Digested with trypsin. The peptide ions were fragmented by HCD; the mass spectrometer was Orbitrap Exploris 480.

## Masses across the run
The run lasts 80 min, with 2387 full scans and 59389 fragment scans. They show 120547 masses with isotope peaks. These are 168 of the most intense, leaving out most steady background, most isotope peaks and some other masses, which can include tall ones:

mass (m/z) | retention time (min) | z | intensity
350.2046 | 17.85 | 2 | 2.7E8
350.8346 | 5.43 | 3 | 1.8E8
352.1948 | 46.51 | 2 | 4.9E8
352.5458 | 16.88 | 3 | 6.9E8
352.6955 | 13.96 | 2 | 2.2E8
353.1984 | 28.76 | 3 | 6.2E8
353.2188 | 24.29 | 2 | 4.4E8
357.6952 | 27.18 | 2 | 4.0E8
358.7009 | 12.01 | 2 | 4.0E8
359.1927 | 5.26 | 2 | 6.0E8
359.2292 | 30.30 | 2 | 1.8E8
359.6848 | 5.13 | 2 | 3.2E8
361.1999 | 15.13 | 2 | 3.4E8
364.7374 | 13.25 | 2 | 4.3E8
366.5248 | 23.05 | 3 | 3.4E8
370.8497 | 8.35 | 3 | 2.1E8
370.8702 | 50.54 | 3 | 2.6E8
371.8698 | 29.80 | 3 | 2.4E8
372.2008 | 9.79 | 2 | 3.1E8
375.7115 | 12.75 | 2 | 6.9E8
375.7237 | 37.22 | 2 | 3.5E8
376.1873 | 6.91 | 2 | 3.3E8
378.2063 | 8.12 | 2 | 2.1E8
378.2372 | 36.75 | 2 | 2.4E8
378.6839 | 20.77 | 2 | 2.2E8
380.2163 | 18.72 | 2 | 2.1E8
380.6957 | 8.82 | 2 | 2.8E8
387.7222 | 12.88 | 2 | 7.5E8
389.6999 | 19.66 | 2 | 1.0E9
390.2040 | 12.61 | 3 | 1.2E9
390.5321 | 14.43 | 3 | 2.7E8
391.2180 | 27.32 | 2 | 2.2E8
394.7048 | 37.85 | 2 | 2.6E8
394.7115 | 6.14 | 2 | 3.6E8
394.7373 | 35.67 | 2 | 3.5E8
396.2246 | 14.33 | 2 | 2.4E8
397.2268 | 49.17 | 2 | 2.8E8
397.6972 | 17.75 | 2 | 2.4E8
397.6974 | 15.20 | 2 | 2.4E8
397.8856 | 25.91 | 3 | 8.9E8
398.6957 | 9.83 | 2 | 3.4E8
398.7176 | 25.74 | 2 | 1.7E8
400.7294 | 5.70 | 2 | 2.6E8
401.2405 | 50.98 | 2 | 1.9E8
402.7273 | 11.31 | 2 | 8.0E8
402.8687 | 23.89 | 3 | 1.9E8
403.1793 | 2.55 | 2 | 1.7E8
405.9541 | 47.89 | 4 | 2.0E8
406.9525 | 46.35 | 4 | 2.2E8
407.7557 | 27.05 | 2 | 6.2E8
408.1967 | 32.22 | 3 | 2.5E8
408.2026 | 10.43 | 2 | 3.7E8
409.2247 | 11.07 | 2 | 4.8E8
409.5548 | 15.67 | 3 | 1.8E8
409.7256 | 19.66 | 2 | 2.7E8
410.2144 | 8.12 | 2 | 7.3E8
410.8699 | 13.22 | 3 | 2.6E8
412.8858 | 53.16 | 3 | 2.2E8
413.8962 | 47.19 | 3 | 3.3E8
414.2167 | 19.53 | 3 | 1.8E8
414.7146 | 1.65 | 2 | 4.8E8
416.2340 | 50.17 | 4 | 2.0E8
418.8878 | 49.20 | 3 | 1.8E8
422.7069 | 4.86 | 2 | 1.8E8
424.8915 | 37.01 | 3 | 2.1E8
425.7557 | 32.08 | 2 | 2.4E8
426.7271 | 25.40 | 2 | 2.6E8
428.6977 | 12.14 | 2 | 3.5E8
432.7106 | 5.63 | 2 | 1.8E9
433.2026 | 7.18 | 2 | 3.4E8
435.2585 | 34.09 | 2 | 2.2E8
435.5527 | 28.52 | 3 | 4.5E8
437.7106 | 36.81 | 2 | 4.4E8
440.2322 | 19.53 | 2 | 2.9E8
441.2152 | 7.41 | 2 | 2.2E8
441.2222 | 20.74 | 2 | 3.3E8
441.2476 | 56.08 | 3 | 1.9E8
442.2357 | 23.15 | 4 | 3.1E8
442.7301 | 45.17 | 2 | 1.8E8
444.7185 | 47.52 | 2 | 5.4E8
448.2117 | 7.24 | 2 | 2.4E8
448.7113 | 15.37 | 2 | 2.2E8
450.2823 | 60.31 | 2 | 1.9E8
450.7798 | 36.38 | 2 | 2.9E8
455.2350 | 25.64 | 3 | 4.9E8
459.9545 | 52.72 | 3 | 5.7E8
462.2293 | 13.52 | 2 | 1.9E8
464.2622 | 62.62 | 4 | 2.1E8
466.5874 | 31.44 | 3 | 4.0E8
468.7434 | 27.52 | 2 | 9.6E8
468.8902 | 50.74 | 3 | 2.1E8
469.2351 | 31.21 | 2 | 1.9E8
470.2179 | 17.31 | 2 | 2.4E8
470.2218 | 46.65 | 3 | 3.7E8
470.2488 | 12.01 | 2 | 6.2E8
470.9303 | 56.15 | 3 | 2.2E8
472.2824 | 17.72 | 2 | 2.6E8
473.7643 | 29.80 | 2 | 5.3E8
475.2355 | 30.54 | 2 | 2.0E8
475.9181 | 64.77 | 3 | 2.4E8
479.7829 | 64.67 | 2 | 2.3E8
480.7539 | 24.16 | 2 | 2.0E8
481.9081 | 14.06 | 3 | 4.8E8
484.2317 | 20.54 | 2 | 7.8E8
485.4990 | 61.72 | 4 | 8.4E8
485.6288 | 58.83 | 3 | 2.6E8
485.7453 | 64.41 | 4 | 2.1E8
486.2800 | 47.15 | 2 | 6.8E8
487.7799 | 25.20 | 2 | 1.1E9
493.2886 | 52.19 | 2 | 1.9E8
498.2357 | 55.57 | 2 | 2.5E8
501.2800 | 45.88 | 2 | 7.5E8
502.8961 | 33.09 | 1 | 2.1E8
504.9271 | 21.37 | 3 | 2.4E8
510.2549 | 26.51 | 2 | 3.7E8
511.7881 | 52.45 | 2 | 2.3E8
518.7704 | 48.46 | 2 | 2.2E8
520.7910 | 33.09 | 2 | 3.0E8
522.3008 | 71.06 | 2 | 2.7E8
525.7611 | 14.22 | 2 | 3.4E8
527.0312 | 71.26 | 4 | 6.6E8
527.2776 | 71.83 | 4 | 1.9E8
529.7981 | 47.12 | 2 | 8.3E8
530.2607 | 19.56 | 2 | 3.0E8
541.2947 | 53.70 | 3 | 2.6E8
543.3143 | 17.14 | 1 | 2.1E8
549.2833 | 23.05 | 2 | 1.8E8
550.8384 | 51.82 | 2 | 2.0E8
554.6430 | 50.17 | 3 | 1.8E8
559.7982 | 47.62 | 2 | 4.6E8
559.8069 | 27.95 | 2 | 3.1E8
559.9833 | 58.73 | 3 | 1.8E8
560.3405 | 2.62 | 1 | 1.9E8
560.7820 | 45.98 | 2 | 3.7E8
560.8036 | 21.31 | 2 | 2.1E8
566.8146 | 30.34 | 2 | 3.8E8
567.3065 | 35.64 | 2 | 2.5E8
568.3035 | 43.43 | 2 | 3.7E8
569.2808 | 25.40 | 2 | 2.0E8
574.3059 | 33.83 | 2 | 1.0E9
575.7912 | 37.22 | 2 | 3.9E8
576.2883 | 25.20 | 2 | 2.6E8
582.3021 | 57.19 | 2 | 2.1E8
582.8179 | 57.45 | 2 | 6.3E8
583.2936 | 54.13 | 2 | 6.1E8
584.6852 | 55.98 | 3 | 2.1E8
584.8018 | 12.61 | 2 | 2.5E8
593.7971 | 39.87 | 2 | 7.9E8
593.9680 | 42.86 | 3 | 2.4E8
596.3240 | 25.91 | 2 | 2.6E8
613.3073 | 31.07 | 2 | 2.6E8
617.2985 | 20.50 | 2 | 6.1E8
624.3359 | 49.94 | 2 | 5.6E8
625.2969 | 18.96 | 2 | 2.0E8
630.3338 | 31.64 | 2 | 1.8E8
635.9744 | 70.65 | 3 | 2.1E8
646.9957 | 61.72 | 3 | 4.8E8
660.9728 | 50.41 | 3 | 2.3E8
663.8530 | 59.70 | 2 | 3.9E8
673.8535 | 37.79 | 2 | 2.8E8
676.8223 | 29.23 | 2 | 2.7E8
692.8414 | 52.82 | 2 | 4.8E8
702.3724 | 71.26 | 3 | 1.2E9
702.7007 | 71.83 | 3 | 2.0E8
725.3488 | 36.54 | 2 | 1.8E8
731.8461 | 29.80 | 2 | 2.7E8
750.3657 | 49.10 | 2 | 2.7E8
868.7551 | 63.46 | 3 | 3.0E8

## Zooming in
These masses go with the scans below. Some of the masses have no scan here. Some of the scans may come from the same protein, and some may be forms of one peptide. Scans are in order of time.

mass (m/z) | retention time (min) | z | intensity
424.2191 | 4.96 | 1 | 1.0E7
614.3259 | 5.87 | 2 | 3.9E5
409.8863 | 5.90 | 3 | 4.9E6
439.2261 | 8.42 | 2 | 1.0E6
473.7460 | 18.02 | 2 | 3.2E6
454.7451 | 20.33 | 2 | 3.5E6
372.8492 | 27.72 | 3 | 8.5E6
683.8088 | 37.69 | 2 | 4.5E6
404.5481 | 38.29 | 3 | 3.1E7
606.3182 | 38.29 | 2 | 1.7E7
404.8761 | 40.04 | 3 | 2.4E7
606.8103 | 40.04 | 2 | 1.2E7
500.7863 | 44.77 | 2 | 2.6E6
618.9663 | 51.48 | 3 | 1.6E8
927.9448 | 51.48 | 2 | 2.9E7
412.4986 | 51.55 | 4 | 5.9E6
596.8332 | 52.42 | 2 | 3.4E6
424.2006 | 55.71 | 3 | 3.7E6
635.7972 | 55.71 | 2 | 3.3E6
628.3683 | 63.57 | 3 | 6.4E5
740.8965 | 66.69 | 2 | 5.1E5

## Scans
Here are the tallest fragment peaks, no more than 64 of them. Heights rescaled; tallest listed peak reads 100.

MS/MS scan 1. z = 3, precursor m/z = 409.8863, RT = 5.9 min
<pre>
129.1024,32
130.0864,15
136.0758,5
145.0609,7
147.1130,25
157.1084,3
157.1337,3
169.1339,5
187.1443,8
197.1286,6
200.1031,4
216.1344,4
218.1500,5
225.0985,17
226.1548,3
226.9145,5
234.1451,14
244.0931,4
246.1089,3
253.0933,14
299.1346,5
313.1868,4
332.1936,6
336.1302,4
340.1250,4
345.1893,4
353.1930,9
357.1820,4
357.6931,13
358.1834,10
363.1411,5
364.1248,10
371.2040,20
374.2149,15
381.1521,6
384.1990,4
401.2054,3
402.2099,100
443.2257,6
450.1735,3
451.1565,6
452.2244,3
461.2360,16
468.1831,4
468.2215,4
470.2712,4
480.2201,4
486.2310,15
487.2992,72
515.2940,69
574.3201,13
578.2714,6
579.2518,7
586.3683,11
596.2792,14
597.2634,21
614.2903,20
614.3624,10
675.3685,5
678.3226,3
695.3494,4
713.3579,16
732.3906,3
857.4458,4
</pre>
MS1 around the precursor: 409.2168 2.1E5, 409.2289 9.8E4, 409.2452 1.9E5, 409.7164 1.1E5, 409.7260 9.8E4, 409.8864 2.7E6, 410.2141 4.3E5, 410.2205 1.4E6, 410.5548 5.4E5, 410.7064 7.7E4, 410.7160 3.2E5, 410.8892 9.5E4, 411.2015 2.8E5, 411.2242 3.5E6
Peak assignments: y1 147.1130, y2 234.1451, y3 371.2040, y4 486.2310, y5 614.2903, y6 713.3579, y6++ 357.1820, b3 345.1893, b4 402.2099, b5 515.2940, b6 614.3624, b8 857.4458, y1-H2O 129.1024, y1-NH3 130.0864, y2-H2O 216.1344, y3-H2O 353.1930, y4-H2O 468.2215, y5-H2O 596.2792, y5-NH3 597.2634, y5-NH3++ 299.1346, y6-H2O 695.3494, b4-H2O 384.1990, a4 374.2149, a5 487.2992, a6 586.3683, int(HS) 225.0985, int(QD) 244.0931, int(STG) 246.1089, int(DH) 253.0933, int(DHS) 340.1250, int(QDH) 381.1521, int(QDHS) 468.1831, int(VQDH) 480.2201
Call: RSTGIVQDHSK (99%)

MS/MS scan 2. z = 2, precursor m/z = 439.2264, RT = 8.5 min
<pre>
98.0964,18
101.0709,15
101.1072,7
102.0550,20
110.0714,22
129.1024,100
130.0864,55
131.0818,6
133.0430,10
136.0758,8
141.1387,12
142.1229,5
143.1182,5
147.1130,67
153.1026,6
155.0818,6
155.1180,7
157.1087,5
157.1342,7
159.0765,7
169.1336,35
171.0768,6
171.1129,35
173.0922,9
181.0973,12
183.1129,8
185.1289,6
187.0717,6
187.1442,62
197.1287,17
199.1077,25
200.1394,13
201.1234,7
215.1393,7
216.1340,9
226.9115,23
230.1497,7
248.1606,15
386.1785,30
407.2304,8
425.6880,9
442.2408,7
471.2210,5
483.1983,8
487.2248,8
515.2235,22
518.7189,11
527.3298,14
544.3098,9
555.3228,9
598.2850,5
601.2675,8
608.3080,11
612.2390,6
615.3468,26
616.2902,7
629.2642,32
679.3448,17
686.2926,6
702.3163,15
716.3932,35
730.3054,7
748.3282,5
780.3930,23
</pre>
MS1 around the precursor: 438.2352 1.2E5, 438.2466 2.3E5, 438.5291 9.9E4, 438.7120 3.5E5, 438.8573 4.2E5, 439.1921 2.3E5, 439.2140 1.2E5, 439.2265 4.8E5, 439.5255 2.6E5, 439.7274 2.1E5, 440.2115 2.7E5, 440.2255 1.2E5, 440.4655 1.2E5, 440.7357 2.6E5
Peak assignments: y1 147.1130, y3 407.2304, y5 608.3080, y6 679.3448, y7 780.3930, b2 199.1077, b5 471.2210, y1-H2O 129.1024, y1-NH3 130.0864, y5-CH4SO 544.3098, y6-CH4SO 615.3468, y7-CH4SO 716.3932, b2-H2O 181.0973, a2 171.1129, imm. K 101.1072
Call: PTASNM[Oxidation]LK (99%)

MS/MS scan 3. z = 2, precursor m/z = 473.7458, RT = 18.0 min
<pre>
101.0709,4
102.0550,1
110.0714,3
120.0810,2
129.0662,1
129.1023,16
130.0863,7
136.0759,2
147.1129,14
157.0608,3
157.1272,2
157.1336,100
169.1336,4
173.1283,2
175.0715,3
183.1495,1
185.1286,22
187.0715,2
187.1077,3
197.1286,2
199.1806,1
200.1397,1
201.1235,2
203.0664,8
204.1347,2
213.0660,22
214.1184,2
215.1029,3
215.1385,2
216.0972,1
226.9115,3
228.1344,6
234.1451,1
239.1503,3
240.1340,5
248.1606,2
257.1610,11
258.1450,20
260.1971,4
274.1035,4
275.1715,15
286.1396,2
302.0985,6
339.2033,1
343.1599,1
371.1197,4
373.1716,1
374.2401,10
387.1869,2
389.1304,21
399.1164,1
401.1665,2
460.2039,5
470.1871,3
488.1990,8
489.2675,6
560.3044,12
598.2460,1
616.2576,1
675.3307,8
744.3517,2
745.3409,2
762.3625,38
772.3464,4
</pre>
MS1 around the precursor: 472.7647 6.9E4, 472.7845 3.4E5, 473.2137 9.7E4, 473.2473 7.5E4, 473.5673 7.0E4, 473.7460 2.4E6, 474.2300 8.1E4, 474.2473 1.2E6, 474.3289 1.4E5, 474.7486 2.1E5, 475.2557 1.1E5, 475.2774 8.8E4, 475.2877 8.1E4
Peak assignments: y1 147.1129, y2 275.1715, y3 374.2401, y4 489.2675, y5 560.3044, y6 675.3307, y7 762.3625, b2 185.1286, b4 387.1869, y1-H2O 129.1023, y1-NH3 130.0863, y2-H2O 257.1610, y2-NH3 258.1450, y7-H2O 744.3517, y7-NH3 745.3409, y7-NH3++ 373.1716, a2 157.1336, int(LS-CO) 173.1283, int(SD-CO) 175.0715, int(DA) 187.0715, int(DV-CO) 187.1077, int(VQ-CO) 200.1397, int(LS) 201.1235, int(SD) 203.0664, int(DV) 215.1029, int(VQ) 228.1344, int(SDA) 274.1035, int(ADV) 286.1396, int(DAD) 302.0985, int(DVQ) 343.1599, int(SDAD) 389.1304, int(DADV) 401.1665, imm. Q 101.0709
Call: ALSDADVQK (99%)

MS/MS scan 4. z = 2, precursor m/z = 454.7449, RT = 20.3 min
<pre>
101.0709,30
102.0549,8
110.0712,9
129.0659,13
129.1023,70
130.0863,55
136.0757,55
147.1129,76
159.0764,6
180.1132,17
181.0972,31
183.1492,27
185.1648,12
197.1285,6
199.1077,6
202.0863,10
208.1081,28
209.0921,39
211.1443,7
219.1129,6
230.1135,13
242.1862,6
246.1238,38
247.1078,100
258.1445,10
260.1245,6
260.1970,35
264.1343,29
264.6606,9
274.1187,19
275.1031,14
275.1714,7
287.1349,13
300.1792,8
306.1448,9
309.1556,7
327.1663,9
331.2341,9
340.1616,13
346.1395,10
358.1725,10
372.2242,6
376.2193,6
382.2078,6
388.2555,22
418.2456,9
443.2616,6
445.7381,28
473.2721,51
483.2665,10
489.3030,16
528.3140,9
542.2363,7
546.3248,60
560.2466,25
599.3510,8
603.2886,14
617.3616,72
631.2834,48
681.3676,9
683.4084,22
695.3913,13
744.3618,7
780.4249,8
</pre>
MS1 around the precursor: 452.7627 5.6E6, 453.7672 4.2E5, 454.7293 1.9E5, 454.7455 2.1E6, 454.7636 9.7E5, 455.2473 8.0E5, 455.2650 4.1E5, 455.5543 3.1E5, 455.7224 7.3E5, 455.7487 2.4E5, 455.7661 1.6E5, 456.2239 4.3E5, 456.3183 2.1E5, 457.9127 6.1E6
Peak assignments: y1 147.1129, y2 260.1970, y3 331.2341, y4 388.2555, y5 489.3030, y6 546.3248, y7 617.3616, y8 780.4249, y1-H2O 129.1023, y1-NH3 130.0863, y2-H2O 242.1862, y6-H2O 528.3140, y6-H2O++ 264.6606, y7-H2O 599.3510, y7-H2O++ 300.1792, b2-H2O 274.1187, b2-NH3 275.1031, b3-NH3 346.1395, b6-H2O 560.2466, b7-H2O 631.2834, b8-H2O 744.3618, a1 101.0709, a2 264.1343, prec-H2O++ 445.7381, int(AG) 129.0659, int(GT) 159.0764, int(AGT) 230.1135, int(AGTG) 287.1349, imm. Y 136.0757
Call: QYAGTGALK (99%)

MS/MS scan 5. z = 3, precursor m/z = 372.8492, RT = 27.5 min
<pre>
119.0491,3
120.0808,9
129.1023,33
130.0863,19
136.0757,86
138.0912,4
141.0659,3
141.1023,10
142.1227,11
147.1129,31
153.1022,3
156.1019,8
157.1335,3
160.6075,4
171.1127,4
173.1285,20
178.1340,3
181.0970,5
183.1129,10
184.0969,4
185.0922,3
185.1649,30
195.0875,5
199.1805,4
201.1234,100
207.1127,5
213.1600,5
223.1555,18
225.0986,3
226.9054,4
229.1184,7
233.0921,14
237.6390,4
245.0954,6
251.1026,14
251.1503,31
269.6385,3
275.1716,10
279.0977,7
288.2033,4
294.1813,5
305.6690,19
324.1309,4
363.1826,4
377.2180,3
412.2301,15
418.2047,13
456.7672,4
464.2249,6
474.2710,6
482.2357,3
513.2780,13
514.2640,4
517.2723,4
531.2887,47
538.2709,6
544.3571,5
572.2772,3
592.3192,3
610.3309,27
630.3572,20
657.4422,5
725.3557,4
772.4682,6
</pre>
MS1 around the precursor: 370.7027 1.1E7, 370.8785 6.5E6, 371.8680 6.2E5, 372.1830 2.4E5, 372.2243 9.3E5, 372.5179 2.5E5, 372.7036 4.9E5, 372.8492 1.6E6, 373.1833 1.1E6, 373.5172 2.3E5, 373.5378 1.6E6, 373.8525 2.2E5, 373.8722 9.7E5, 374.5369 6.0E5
Peak assignments: y1 147.1129, y3 275.1716, y3++ 138.0912, y4 412.2301, y5 513.2780, y6 610.3309, y6++ 305.6690, y7 725.3557, y7++ 363.1826, b2 229.1184, y1-H2O 129.1023, y1-NH3 130.0863, y6-H2O 592.3192, a2 201.1234, int(HG) 195.0875, int(YD-CO) 251.1026, int(YD) 279.0977, int(PTHGA) 464.2249, imm. Y 136.0757
Call: DLYDPTHGAK (99%)

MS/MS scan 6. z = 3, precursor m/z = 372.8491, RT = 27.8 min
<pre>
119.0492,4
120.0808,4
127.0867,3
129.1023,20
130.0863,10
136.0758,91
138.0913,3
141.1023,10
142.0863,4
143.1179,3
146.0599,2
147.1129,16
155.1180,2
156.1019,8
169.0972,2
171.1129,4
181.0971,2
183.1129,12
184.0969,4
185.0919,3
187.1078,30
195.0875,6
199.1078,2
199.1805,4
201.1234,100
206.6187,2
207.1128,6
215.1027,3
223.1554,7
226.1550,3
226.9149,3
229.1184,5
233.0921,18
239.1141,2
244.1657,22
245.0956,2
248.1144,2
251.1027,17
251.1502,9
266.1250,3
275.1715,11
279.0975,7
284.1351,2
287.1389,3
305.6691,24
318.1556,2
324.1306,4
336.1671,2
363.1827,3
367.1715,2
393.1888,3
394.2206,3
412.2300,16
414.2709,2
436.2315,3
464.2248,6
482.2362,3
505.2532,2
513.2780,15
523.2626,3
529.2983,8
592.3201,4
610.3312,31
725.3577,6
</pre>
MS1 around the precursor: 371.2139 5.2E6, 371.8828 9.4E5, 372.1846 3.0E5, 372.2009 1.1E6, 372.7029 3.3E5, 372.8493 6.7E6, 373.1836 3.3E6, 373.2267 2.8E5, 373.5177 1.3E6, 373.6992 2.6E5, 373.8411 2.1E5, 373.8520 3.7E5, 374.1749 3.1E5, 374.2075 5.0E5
Same precursor as scan 5 and at about the same time. Recurring here: that scan's y3, y3++, y4, y5, y6, y6++, y7 and y7++.
Peak assignments: y1 147.1129, y3 275.1715, y3++ 138.0913, y4 412.2300, y4++ 206.6187, y5 513.2780, y6 610.3312, y6++ 305.6691, y7 725.3577, y7++ 363.1827, b2 229.1184, y1-H2O 129.1023, y1-NH3 130.0863, y4-H2O 394.2206, y6-H2O 592.3201, a2 201.1234, prec-NH3+++ 367.1715, int(PT-CO) 171.1129, int(PT-H2O) 181.0971, int(HG) 195.0875, int(PT) 199.1078, int(TH) 239.1141, int(YD-CO) 251.1027, int(HGA) 266.1250, int(YD) 279.0975, int(PTH-H2O) 318.1556, int(PTH) 336.1671, int(PTHG) 393.1888, int(PTHGA) 464.2248, imm. Y 136.0758
Call: DLYDPTHGAK (99%)

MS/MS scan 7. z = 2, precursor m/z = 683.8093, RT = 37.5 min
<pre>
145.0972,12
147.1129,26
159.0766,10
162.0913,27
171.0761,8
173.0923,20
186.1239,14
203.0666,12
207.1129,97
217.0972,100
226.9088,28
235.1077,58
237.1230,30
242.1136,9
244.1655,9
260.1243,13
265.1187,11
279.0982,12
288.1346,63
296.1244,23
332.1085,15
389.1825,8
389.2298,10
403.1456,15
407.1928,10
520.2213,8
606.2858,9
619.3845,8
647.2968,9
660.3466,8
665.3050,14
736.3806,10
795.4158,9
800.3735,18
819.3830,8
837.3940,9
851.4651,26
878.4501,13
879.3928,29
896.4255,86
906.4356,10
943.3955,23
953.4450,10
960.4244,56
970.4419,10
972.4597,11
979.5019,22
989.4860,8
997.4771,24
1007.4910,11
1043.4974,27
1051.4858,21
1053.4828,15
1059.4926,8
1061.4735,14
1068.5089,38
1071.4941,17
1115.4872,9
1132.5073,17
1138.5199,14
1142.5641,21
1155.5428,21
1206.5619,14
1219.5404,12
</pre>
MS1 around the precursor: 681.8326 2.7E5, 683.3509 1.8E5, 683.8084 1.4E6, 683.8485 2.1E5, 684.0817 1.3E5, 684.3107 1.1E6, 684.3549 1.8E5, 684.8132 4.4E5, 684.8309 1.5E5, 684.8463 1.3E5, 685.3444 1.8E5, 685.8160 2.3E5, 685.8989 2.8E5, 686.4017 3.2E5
Peak assignments: y2 296.1244, y7 960.4244, y8 1061.4735, y9 1132.5073, y10 1219.5404, b2 235.1077, b4 407.1928, b6 660.3466, b8 970.4419, b9 1071.4941, y2-NH3 279.0982, y7-CH4SO 896.4255, y7-NH3 943.3955, y8-CH4SO 997.4771, y9-CH4SO 1068.5089, y9-NH3 1115.4872, y10-CH4SO 1155.5428, b2-H2O 217.0972, b3-H2O 288.1346, b4-H2O 389.1825, b9-CH4SO 1007.4910, b9-H2O 1053.4828, a2 207.1129, a9 1043.4974, int(AT-CO) 145.0972, int(SA) 159.0766, int(AT) 173.0923, int(TY-CO) 237.1230, int(SAT-H2O) 242.1136, int(SAT) 260.1243, int(TY) 265.1187, int(PRYM[Oxidation]T) 665.3050
Call: FSATPRYM[Oxidation]TYN (99%)

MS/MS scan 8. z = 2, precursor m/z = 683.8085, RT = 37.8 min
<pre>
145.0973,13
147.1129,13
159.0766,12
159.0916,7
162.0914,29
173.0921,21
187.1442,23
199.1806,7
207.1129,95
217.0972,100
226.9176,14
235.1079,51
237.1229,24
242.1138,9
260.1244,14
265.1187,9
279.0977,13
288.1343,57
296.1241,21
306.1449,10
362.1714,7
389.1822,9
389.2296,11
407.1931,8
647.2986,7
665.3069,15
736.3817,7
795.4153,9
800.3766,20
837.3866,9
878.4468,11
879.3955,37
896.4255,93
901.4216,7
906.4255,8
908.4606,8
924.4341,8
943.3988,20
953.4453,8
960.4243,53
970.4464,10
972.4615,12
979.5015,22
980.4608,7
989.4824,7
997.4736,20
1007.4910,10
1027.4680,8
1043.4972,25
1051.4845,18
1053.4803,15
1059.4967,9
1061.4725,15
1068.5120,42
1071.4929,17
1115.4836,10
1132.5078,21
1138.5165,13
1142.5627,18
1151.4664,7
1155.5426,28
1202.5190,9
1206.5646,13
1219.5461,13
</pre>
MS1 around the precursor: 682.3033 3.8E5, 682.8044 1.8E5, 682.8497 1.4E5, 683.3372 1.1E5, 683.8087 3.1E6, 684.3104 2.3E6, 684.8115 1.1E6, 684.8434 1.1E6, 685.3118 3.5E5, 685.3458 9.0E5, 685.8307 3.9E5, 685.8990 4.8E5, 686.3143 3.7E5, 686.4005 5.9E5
Same precursor as scan 7 and at about the same time. The peaks in common include scan 7's b4, b8, b9, y2, y7, y8, y9 and y10.
Peak assignments: y2 296.1241, y7 960.4243, y8 1061.4725, y9 1132.5078, y10 1219.5461, b2 235.1079, b3 306.1449, b4 407.1931, b8 970.4464, b9 1071.4929, y2-NH3 279.0977, y7-CH4SO 896.4255, y7-NH3 943.3988, y8-CH4SO 997.4736, y9-CH4SO 1068.5120, y9-NH3 1115.4836, y10-CH4SO 1155.5426, y10-NH3 1202.5190, b2-H2O 217.0972, b3-H2O 288.1343, b4-H2O 389.1822, b9-CH4SO 1007.4910, b9-H2O 1053.4803, a2 207.1129, a9 1043.4972, int(AT-CO) 145.0973, int(SA) 159.0766, int(AT) 173.0921, int(TY-CO) 237.1229, int(SAT-H2O) 242.1138, int(SAT) 260.1244, int(TY) 265.1187, int(PRYM[Oxidation]T) 665.3069
Call: FSATPRYM[Oxidation]TYN (99%)

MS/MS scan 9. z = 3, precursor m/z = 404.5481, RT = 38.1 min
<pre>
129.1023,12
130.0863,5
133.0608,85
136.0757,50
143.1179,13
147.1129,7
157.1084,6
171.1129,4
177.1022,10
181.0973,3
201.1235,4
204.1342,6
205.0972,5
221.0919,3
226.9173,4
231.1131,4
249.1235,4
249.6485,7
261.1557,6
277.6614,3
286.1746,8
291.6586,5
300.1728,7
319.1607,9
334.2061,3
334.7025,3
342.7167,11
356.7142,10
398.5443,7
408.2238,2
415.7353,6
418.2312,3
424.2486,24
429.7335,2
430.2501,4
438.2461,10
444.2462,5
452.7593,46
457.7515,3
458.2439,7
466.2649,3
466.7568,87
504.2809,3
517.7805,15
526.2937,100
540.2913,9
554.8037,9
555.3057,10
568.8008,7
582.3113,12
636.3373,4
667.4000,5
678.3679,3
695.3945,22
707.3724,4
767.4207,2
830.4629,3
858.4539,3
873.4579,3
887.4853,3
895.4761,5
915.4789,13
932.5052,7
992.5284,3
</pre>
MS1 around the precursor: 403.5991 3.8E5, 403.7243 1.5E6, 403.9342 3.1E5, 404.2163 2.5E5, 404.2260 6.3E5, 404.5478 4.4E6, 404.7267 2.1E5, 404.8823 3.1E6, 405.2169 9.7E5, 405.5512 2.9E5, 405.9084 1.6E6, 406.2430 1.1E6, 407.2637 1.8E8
Peak assignments: y2 133.0608, b4++ 249.6485, b5++ 300.1728, b6++ 356.7142, b7++ 438.2461, b8 932.5052, b8++ 466.7568, b9++ 540.2913, b10++ 568.8008, b5-NH3 582.3113, b5-NH3++ 291.6586, b6-NH3 695.3945, b7-NH3 858.4539, b7-NH3++ 429.7335, b8-NH3 915.4789, b8-H2O++ 457.7515, b8-NH3++ 458.2439, prec-H2O+++ 398.5443, int(GF-CO) 177.1022, int(GF) 205.0972, int(YG) 221.0919, imm. Y 136.0757
Call: RQGRTLYGFGG (99%)

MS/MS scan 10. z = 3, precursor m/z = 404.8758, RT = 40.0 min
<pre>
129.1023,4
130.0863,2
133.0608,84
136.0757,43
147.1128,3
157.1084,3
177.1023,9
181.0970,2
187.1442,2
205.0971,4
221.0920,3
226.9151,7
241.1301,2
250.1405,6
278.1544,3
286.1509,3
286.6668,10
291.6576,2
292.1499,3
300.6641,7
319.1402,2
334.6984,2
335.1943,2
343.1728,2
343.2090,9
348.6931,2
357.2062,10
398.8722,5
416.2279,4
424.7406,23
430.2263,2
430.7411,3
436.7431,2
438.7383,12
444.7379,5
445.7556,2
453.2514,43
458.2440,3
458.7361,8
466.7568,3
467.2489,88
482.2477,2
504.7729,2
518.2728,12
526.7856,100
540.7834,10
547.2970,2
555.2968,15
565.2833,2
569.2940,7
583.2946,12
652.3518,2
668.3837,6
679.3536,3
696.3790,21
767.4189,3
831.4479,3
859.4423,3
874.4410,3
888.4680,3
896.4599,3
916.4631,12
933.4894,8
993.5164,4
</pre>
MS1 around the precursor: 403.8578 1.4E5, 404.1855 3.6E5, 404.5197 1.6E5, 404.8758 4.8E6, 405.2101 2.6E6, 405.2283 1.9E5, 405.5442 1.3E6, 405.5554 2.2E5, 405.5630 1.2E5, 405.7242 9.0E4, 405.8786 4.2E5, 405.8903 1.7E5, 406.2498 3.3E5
Relative to scan 9, the neutral mass is about 0.98 Da heavier. Shared peaks include scan 9's y2. Moved by the same mass, divided by the ion's charge: that scan's b4++ to 250.1405, b5++ to 300.6641, b6++ to 357.2062, b7++ to 438.7383, b8 to 933.4894.
Peak assignments: y2 133.0608, b2 286.1509, b3 343.1728, b4++ 250.1405, b5++ 300.6641, b6++ 357.2062, b7++ 438.7383, b8 933.4894, b8++ 467.2489, b9++ 540.7834, b10++ 569.2940, y4-H2O 319.1402, b4-NH3 482.2477, b5-NH3 583.2946, b5-H2O++ 291.6576, b5-NH3++ 292.1499, b6-NH3 696.3790, b6-NH3++ 348.6931, b7-NH3 859.4423, b7-NH3++ 430.2263, b8-NH3 916.4631, b8-H2O++ 458.2440, b8-NH3++ 458.7361, prec-H2O+++ 398.8722, int(GF-CO) 177.1023, int(GF) 205.0971, int(YG) 221.0920, imm. Y 136.0757
Call: RQ[Deamidated]GRTLYGFGG (99%)

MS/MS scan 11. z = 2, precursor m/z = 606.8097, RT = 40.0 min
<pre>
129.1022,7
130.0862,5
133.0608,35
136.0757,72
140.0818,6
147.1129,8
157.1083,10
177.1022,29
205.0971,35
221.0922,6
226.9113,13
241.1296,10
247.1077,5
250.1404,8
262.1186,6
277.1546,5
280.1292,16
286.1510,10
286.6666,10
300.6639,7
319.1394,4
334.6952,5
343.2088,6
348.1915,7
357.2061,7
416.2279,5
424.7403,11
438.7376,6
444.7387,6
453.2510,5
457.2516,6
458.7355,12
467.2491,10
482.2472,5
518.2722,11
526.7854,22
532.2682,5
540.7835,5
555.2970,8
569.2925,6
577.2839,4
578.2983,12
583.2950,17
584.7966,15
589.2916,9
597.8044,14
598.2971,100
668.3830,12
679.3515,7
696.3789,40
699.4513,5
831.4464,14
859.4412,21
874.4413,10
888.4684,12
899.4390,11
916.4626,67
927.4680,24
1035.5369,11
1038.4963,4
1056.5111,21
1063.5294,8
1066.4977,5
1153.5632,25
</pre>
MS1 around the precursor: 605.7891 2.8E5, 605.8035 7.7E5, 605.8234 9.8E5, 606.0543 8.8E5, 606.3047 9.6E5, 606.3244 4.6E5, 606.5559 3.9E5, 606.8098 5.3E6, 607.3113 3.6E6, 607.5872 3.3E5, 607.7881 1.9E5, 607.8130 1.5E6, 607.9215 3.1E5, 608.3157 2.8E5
Same neutral mass as scan 10, in a different charge state and at about the same time. Recurring here: scan 10's b2, b5++, b6++, b7++, b8++, b9++, b10++ and y2.
Peak assignments: y2 133.0608, y3 280.1292, y9 927.4680, y10 1056.5111, b2 286.1510, b5++ 300.6639, b6++ 357.2061, b7++ 438.7376, b8++ 467.2491, b9++ 540.7835, b10++ 569.2925, y3-H2O 262.1186, y4-H2O 319.1394, y10-H2O 1038.4963, b4-NH3 482.2472, b5-NH3 583.2950, b6-NH3 696.3789, b7-NH3 859.4412, b8-NH3 916.4626, b8-NH3++ 458.7355, b9-NH3 1063.5294, b9-NH3++ 532.2682, prec-H2O++ 597.8044, prec-NH3++ 598.2971, int(GF-CO) 177.1022, int(GF) 205.0971, int(YG) 221.0922, int(LY) 277.1546, imm. Y 136.0757
Call: RQ[Deamidated]GRTLYGFGG (99%)

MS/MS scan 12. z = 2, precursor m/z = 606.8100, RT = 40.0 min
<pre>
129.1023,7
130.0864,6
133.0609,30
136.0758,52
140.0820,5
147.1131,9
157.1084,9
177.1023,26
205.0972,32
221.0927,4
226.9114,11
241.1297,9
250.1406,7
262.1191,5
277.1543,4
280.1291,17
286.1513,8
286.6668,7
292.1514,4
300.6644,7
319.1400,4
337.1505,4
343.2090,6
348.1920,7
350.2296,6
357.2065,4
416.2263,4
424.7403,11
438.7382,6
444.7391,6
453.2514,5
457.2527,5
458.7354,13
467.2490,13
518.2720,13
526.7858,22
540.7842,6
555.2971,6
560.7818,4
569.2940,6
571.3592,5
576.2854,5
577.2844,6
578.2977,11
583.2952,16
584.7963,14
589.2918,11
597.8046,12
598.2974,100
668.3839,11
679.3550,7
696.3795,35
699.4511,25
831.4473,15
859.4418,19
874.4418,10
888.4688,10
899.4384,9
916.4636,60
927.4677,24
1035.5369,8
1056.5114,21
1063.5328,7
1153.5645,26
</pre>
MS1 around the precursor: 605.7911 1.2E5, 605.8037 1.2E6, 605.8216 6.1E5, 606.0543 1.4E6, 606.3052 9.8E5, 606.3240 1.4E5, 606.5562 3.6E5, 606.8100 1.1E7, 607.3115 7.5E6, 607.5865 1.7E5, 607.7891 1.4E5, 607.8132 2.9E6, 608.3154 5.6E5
Same neutral mass as scan 10, at another charge and at about the same time. Shared peaks include scan 10's b2, b5++, b6++, b7++, b8++, b9++, b10++ and y2.
Peak assignments: y2 133.0609, y3 280.1291, y4 337.1505, y9 927.4677, y10 1056.5114, b2 286.1513, b5++ 300.6644, b6++ 357.2065, b7++ 438.7382, b8++ 467.2490, b9++ 540.7842, b10++ 569.2940, y3-H2O 262.1191, y4-H2O 319.1400, b5-NH3 583.2952, b5-NH3++ 292.1514, b6-NH3 696.3795, b7-NH3 859.4418, b8-NH3 916.4636, b8-NH3++ 458.7354, b9-NH3 1063.5328, b10-NH3++ 560.7818, prec-H2O++ 597.8046, prec-NH3++ 598.2974, int(GF-CO) 177.1023, int(GF) 205.0972, int(YG) 221.0927, int(LY) 277.1543, imm. Y 136.0758
Call: RQ[Deamidated]GRTLYGFGG (99%)

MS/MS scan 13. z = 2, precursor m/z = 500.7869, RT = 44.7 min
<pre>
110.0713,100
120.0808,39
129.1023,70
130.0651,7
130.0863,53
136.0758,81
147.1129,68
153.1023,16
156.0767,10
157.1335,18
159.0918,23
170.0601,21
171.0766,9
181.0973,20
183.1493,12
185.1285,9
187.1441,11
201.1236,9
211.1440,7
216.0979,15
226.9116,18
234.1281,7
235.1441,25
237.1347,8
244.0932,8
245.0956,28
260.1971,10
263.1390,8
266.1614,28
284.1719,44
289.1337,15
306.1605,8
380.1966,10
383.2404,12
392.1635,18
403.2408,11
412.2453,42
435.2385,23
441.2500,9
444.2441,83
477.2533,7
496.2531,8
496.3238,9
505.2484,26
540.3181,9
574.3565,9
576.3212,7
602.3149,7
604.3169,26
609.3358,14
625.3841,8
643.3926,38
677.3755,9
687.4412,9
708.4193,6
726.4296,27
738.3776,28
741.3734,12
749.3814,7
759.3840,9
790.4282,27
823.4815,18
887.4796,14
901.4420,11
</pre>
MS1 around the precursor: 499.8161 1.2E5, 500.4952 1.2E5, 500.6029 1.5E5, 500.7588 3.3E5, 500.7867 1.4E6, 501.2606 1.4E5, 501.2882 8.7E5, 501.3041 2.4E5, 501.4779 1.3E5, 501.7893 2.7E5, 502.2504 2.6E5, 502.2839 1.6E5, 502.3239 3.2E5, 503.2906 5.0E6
Peak assignments: y1 147.1129, y2 284.1719, y3 383.2404, y4 496.3238, y5 643.3926, y6 790.4282, y7 887.4796, y7++ 444.2441, b2 211.1440, b4 505.2484, y1-H2O 129.1023, y1-NH3 130.0863, y2-H2O 266.1614, y6-CH4SO 726.4296, y7-CH4SO 823.4815, y7-CH4SO++ 412.2453, b4-CH4SO 441.2500, a2 183.1493, a4 477.2533, int(PM[Oxidation]F) 392.1635, int(PM[Oxidation]FIV) 604.3169, int(PM[Oxidation]FIVH) 741.3734, imm. H 110.0713, imm. F 120.0808
Call: IPM[Oxidation]FIVHK (99%)

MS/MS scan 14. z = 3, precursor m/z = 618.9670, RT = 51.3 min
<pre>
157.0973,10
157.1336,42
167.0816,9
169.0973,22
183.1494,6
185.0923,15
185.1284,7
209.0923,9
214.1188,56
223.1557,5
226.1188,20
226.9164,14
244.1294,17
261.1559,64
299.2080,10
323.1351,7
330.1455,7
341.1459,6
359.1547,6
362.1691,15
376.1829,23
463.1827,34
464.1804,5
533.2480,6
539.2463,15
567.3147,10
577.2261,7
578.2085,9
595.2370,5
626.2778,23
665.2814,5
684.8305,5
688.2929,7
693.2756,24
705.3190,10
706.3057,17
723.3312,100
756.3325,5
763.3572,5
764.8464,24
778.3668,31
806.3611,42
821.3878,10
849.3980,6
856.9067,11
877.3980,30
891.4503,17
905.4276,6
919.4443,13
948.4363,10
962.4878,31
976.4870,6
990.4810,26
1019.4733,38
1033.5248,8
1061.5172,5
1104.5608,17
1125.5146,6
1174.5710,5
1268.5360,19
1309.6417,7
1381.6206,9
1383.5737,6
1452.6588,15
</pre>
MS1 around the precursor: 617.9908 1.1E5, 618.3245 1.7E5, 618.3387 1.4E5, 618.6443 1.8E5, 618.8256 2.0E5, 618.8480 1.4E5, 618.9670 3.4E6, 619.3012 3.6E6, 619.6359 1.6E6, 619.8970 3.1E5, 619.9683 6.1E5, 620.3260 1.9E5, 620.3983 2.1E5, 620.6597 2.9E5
Peak assignments: y2 261.1559, y3 376.1829, y4 539.2463, y5 626.2778, y6 723.3312, y6++ 362.1691, y9++ 533.2480, y11++ 684.8305, y12++ 764.8464, y13++ 821.3878, y14++ 856.9067, b3 214.1188, b8 905.4276, b9 1019.4733, y2-NH3 244.1294, y3-NH3 359.1547, y6-H2O 705.3190, y6-NH3 706.3057, y12-NH3++ 756.3325, int(PS-CO) 157.0973, int(AI-CO) 157.1336, int(PS-H2O) 167.0816, int(PS) 185.0923, int(AI) 185.1284, int(PSYD) 463.1827, int(PSYDN) 577.2261
Call: AAAIC[Carbamidomethyl]FRDNIPSYDNK (99%)

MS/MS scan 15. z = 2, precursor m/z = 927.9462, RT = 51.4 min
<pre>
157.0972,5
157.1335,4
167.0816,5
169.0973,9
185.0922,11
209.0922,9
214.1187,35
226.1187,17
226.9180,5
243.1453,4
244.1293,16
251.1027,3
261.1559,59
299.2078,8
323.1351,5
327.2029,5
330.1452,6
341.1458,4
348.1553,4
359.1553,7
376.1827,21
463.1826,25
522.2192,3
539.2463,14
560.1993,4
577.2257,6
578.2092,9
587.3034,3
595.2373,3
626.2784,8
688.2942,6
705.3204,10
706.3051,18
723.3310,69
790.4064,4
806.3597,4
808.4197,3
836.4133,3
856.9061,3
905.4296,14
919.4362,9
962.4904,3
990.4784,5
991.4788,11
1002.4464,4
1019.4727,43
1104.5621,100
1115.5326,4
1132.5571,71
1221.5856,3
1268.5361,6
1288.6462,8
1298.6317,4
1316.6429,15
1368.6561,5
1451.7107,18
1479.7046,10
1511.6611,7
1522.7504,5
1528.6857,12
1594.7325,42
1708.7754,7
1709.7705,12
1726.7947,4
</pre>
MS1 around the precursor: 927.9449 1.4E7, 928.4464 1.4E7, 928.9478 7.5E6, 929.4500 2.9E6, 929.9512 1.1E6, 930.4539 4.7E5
Same neutral mass as scan 14, at another charge and at about the same time. The peaks in common include scan 14's b8, b9, y2, y3, y4, y5, y6 and y14++.
Peak assignments: y2 261.1559, y3 376.1827, y4 539.2463, y5 626.2784, y6 723.3310, y7 836.4133, y10 1221.5856, y11 1368.6561, y12 1528.6857, y14++ 856.9061, b3 214.1187, b4 327.2029, b7 790.4064, b8 905.4296, b9 1019.4727, b10 1132.5571, b12 1316.6429, b13 1479.7046, b14 1594.7325, b15 1708.7754, y2-H2O 243.1453, y2-NH3 244.1293, y3-NH3 359.1553, y4-NH3 522.2192, y6-H2O 705.3204, y6-NH3 706.3051, y12-NH3 1511.6611, b9-NH3 1002.4464, b10-NH3 1115.5326, b12-H2O 1298.6317, a4 299.2078, a9 991.4788, a10 1104.5621, a12 1288.6462, a13 1451.7107, prec-NH3++ 919.4362, int(PS-CO) 157.0972, int(PS-H2O) 167.0816, int(PS) 185.0922, int(SY) 251.1027, int(PSY-H2O) 330.1452, int(PSY) 348.1553, int(PSYD) 463.1826, int(PSYDN) 577.2257, b15 isotope 1709.7705
Call: AAAIC[Carbamidomethyl]FRDNIPSYDNK (99%)

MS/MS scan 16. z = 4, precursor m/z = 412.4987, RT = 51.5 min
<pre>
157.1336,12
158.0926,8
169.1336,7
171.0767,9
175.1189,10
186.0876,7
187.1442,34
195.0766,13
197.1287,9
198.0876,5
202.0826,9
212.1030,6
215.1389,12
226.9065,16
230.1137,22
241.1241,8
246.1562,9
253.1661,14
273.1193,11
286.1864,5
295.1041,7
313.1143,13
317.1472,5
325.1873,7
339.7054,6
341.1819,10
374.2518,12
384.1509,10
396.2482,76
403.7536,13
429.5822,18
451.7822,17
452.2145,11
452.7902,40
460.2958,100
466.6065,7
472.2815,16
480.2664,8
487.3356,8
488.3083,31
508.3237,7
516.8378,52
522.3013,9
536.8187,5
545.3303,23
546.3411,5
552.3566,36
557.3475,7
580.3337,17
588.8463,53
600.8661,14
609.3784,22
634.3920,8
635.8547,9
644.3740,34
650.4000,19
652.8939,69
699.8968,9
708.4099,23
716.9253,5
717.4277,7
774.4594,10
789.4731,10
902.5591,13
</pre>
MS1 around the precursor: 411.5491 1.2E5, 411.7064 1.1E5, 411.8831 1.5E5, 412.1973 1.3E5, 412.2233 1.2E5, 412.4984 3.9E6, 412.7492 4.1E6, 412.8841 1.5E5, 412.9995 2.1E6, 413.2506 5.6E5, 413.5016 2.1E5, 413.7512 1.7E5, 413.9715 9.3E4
Peak assignments: y3 374.2518, y4 487.3356, y5 650.4000, y6++ 403.7536, y7++ 460.2958, y8++ 516.8378, y9++ 552.3566, y10++ 609.3784, y11++ 652.8939, y12++ 716.9253, b2 215.1389, y2-NH3 286.1864, y6-NH3 789.4731, y7-NH3 902.5591, y7-NH3++ 451.7822, y8-NH3++ 508.3237, y10-NH3++ 600.8661, y12-NH3++ 708.4099, b2-H2O 197.1287, b3-H2O 325.1873, a2 187.1442, int(NA-CO) 158.0926, int(NA) 186.0876, int(SN) 202.0826, int(TQ-H2O) 212.1030, int(TQ) 230.1137, int(SNA) 273.1193, int(TQS) 317.1472, int(ILRY) 546.3411, y12++ isotope 717.4277
Call: ITQSNAILRYIARK (50%); LTQSNAIIRYIARK (50%)
Mass alone cannot separate the I and L versions.

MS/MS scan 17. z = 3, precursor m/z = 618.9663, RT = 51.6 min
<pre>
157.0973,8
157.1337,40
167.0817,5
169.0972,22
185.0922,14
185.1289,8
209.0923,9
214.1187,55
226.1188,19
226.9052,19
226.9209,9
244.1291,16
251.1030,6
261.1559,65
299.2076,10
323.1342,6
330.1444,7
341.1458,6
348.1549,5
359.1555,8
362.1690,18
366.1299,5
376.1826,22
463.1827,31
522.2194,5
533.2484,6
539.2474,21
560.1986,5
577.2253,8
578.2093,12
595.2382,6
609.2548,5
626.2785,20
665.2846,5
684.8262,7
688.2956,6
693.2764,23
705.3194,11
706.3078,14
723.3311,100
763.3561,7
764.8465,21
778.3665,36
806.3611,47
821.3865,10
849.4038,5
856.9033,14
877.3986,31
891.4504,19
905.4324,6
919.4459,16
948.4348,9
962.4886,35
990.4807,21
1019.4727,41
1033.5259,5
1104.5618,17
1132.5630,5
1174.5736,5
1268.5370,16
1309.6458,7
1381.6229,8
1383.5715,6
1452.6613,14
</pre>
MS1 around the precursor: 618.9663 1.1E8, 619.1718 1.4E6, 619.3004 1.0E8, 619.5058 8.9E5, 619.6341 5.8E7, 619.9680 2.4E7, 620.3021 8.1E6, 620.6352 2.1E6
Same neutral mass as scan 15, in a different charge state and at about the same time. Recurring here: scan 15's b9, b10, y2, y3, y4, y5, y6 and y14++.
Peak assignments: y2 261.1559, y3 376.1826, y4 539.2474, y5 626.2785, y6 723.3311, y6++ 362.1690, y9++ 533.2484, y11++ 684.8262, y12++ 764.8465, y13++ 821.3865, y14++ 856.9033, b3 214.1187, b8 905.4324, b9 1019.4727, b10 1132.5630, y2-NH3 244.1291, y3-NH3 359.1555, y4-NH3 522.2194, y5-NH3 609.2548, y6-H2O 705.3194, y6-NH3 706.3078, a10 1104.5618, int(PS-CO) 157.0973, int(AI-CO) 157.1337, int(PS-H2O) 167.0817, int(PS) 185.0922, int(AI) 185.1289, int(SY) 251.1030, int(PSY-H2O) 330.1444, int(PSY) 348.1549, int(SYD) 366.1299, int(PSYD) 463.1827, int(PSYDN) 577.2253
Call: AAAIC[Carbamidomethyl]FRDNIPSYDNK (99%)

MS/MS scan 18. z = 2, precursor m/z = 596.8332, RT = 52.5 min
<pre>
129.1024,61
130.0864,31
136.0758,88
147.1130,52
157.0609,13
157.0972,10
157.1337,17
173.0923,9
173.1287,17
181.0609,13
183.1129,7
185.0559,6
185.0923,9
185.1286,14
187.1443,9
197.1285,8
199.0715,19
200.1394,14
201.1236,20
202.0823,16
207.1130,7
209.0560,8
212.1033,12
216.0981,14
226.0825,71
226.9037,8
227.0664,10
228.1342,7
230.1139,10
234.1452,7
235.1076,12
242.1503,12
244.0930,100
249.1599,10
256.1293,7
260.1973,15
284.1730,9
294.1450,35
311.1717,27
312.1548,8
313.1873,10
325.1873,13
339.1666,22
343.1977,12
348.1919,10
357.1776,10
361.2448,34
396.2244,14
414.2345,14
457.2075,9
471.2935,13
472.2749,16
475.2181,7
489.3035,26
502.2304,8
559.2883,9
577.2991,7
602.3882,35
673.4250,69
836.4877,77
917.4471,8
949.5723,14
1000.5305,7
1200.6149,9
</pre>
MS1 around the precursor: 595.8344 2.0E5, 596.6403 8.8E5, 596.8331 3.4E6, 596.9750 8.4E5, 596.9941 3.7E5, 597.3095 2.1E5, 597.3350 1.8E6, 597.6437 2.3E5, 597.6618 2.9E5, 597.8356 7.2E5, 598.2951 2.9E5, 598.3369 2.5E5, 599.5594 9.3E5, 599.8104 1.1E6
Peak assignments: y1 147.1130, y2 260.1973, y3 361.2448, y4 489.3035, y5 602.3882, y6 673.4250, y7 836.4877, y8 949.5723, b2 244.0930, b3 357.1776, y1-H2O 129.1024, y1-NH3 130.0864, y4-H2O 471.2935, y4-NH3 472.2749, b2-H2O 226.0825, b2-NH3 227.0664, b3-H2O 339.1666, b4-H2O 502.2304, a2 216.0981, int(AI-CO) 157.1337, int(AI) 185.1286, int(NI-CO) 200.1394, int(YA-CO) 207.1130, int(QT-H2O) 212.1033, int(NI) 228.1342, int(QT) 230.1139, int(YA) 235.1076, int(IQ) 242.1503, int(AIQ) 313.1873, int(IQT-H2O) 325.1873, int(IQT) 343.1977, int(IYA) 348.1919, int(AIQT) 414.2345, imm. Y 136.0758
Call: ENIYAIQTLK (99%)

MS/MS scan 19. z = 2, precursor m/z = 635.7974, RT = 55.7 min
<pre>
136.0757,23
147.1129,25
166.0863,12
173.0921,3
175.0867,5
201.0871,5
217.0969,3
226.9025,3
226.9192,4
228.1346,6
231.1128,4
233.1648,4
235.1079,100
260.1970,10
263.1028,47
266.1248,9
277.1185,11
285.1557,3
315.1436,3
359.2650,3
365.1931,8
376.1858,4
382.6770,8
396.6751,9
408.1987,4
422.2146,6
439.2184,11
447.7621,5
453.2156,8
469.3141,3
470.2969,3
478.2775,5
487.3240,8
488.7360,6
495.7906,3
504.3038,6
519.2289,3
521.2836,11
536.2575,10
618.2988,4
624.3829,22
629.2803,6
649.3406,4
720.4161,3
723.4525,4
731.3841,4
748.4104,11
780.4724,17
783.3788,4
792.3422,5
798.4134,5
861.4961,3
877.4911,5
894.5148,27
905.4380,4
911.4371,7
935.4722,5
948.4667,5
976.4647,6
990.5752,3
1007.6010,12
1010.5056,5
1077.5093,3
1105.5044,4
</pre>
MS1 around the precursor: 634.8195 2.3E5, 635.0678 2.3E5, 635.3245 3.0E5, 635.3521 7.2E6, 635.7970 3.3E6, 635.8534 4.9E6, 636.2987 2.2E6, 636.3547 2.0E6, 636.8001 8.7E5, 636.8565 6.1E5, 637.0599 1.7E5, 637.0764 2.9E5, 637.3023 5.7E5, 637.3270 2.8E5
Peak assignments: y1 166.0863, y6 798.4134, y7 935.4722, b5 629.2803, b5++ 315.1436, b6 792.3422, b6++ 396.6751, b7++ 453.2156, b8 976.4647, b8++ 488.7360, b9 1105.5044, y2-H2O 277.1185, a8 948.4667, a9 1077.5093, imm. Y 136.0757
Call: GDYHRYLAEF (99%)

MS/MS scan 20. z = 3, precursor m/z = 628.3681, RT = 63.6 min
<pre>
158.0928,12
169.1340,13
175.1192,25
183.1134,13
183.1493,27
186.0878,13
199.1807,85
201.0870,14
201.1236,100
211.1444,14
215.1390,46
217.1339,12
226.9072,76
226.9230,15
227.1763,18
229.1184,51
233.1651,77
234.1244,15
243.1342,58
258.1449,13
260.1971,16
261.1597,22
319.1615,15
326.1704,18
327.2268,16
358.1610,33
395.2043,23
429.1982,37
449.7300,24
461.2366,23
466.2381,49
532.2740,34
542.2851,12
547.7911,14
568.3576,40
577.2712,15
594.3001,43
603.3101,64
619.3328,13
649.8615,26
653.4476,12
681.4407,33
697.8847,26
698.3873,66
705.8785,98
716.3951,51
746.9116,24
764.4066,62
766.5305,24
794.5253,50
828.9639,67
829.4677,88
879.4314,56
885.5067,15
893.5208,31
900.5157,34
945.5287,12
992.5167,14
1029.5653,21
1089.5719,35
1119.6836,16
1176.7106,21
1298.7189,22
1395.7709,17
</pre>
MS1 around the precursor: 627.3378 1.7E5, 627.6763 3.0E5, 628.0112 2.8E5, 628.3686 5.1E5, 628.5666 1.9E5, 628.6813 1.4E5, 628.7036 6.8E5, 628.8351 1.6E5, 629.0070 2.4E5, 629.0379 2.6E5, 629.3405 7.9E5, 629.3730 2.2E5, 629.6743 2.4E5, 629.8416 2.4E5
Peak assignments: y1 175.1192, y3 395.2043, y4 466.2381, y5 594.3001, y7 764.4066, y8 879.4314, y9 992.5167, y10 1089.5719, y15++ 828.9639, y16++ 885.5067, b2 227.1763, b5 568.3576, b6 681.4407, b7 794.5253, b10 1119.6836, b11 1176.7106, y1-NH3 158.0928, y5-NH3 577.2712, y12-NH3 1298.7189, y12-NH3++ 649.8615, a2 199.1807, a6 653.4476, a7 766.5305, int(PLD) 326.1704, y15++ isotope 829.4677
Call: LIGQRILPLDGLQAGYR (99%)

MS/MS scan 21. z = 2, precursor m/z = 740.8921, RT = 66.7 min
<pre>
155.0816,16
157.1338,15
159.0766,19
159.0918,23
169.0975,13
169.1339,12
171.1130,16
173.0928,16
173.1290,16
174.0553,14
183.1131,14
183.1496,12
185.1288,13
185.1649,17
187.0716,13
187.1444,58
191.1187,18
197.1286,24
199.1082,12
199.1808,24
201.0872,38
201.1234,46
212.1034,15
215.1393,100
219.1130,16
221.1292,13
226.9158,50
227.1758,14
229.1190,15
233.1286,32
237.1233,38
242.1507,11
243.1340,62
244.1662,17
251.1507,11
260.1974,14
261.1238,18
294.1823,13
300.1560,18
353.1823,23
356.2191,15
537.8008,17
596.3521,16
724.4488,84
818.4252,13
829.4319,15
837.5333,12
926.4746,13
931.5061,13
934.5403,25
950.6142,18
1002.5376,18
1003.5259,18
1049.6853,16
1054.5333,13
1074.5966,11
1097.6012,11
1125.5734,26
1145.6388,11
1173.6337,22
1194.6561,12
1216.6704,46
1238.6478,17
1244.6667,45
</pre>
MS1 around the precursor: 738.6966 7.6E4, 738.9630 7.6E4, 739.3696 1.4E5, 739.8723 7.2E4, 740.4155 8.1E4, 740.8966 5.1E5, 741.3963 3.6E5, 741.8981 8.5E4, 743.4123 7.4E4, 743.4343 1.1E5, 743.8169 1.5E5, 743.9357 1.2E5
Peak assignments: y2 237.1233, y8 926.4746, y9 1054.5333, y10 1125.5734, y11 1238.6478, b2 243.1340, b3 356.2191, b8 1003.5259, b10 1173.6337, b11 1244.6667, y2-H2O 219.1130, a2 215.1393, a10 1145.6388, a11 1216.6704, int(VAA) 242.1507, int(EVA) 300.1560
Call: LELAQYREVAAFA (99%)

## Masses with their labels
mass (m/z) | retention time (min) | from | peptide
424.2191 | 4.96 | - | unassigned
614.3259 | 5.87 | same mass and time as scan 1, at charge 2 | RSTGIVQDHSK
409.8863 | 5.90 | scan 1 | RSTGIVQDHSK
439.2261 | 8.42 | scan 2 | PTASNM[Oxidation]LK
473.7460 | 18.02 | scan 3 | ALSDADVQK
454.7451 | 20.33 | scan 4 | QYAGTGALK
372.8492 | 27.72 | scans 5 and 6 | DLYDPTHGAK
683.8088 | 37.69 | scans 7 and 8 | FSATPRYM[Oxidation]TYN
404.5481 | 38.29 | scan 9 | RQGRTLYGFGG
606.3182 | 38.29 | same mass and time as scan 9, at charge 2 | RQGRTLYGFGG
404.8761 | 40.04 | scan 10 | RQ[Deamidated]GRTLYGFGG
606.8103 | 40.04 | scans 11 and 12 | RQ[Deamidated]GRTLYGFGG
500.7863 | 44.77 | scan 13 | IPM[Oxidation]FIVHK
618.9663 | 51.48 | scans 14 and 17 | AAAIC[Carbamidomethyl]FRDNIPSYDNK
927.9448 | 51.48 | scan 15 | AAAIC[Carbamidomethyl]FRDNIPSYDNK
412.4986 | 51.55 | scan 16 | ITQSNAILRYIARK (I or L uncertain)
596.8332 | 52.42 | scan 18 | ENIYAIQTLK
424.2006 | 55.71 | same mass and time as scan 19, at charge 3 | GDYHRYLAEF
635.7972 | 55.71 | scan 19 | GDYHRYLAEF
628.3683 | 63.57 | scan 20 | LIGQRILPLDGLQAGYR
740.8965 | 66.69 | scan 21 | LELAQYREVAAFA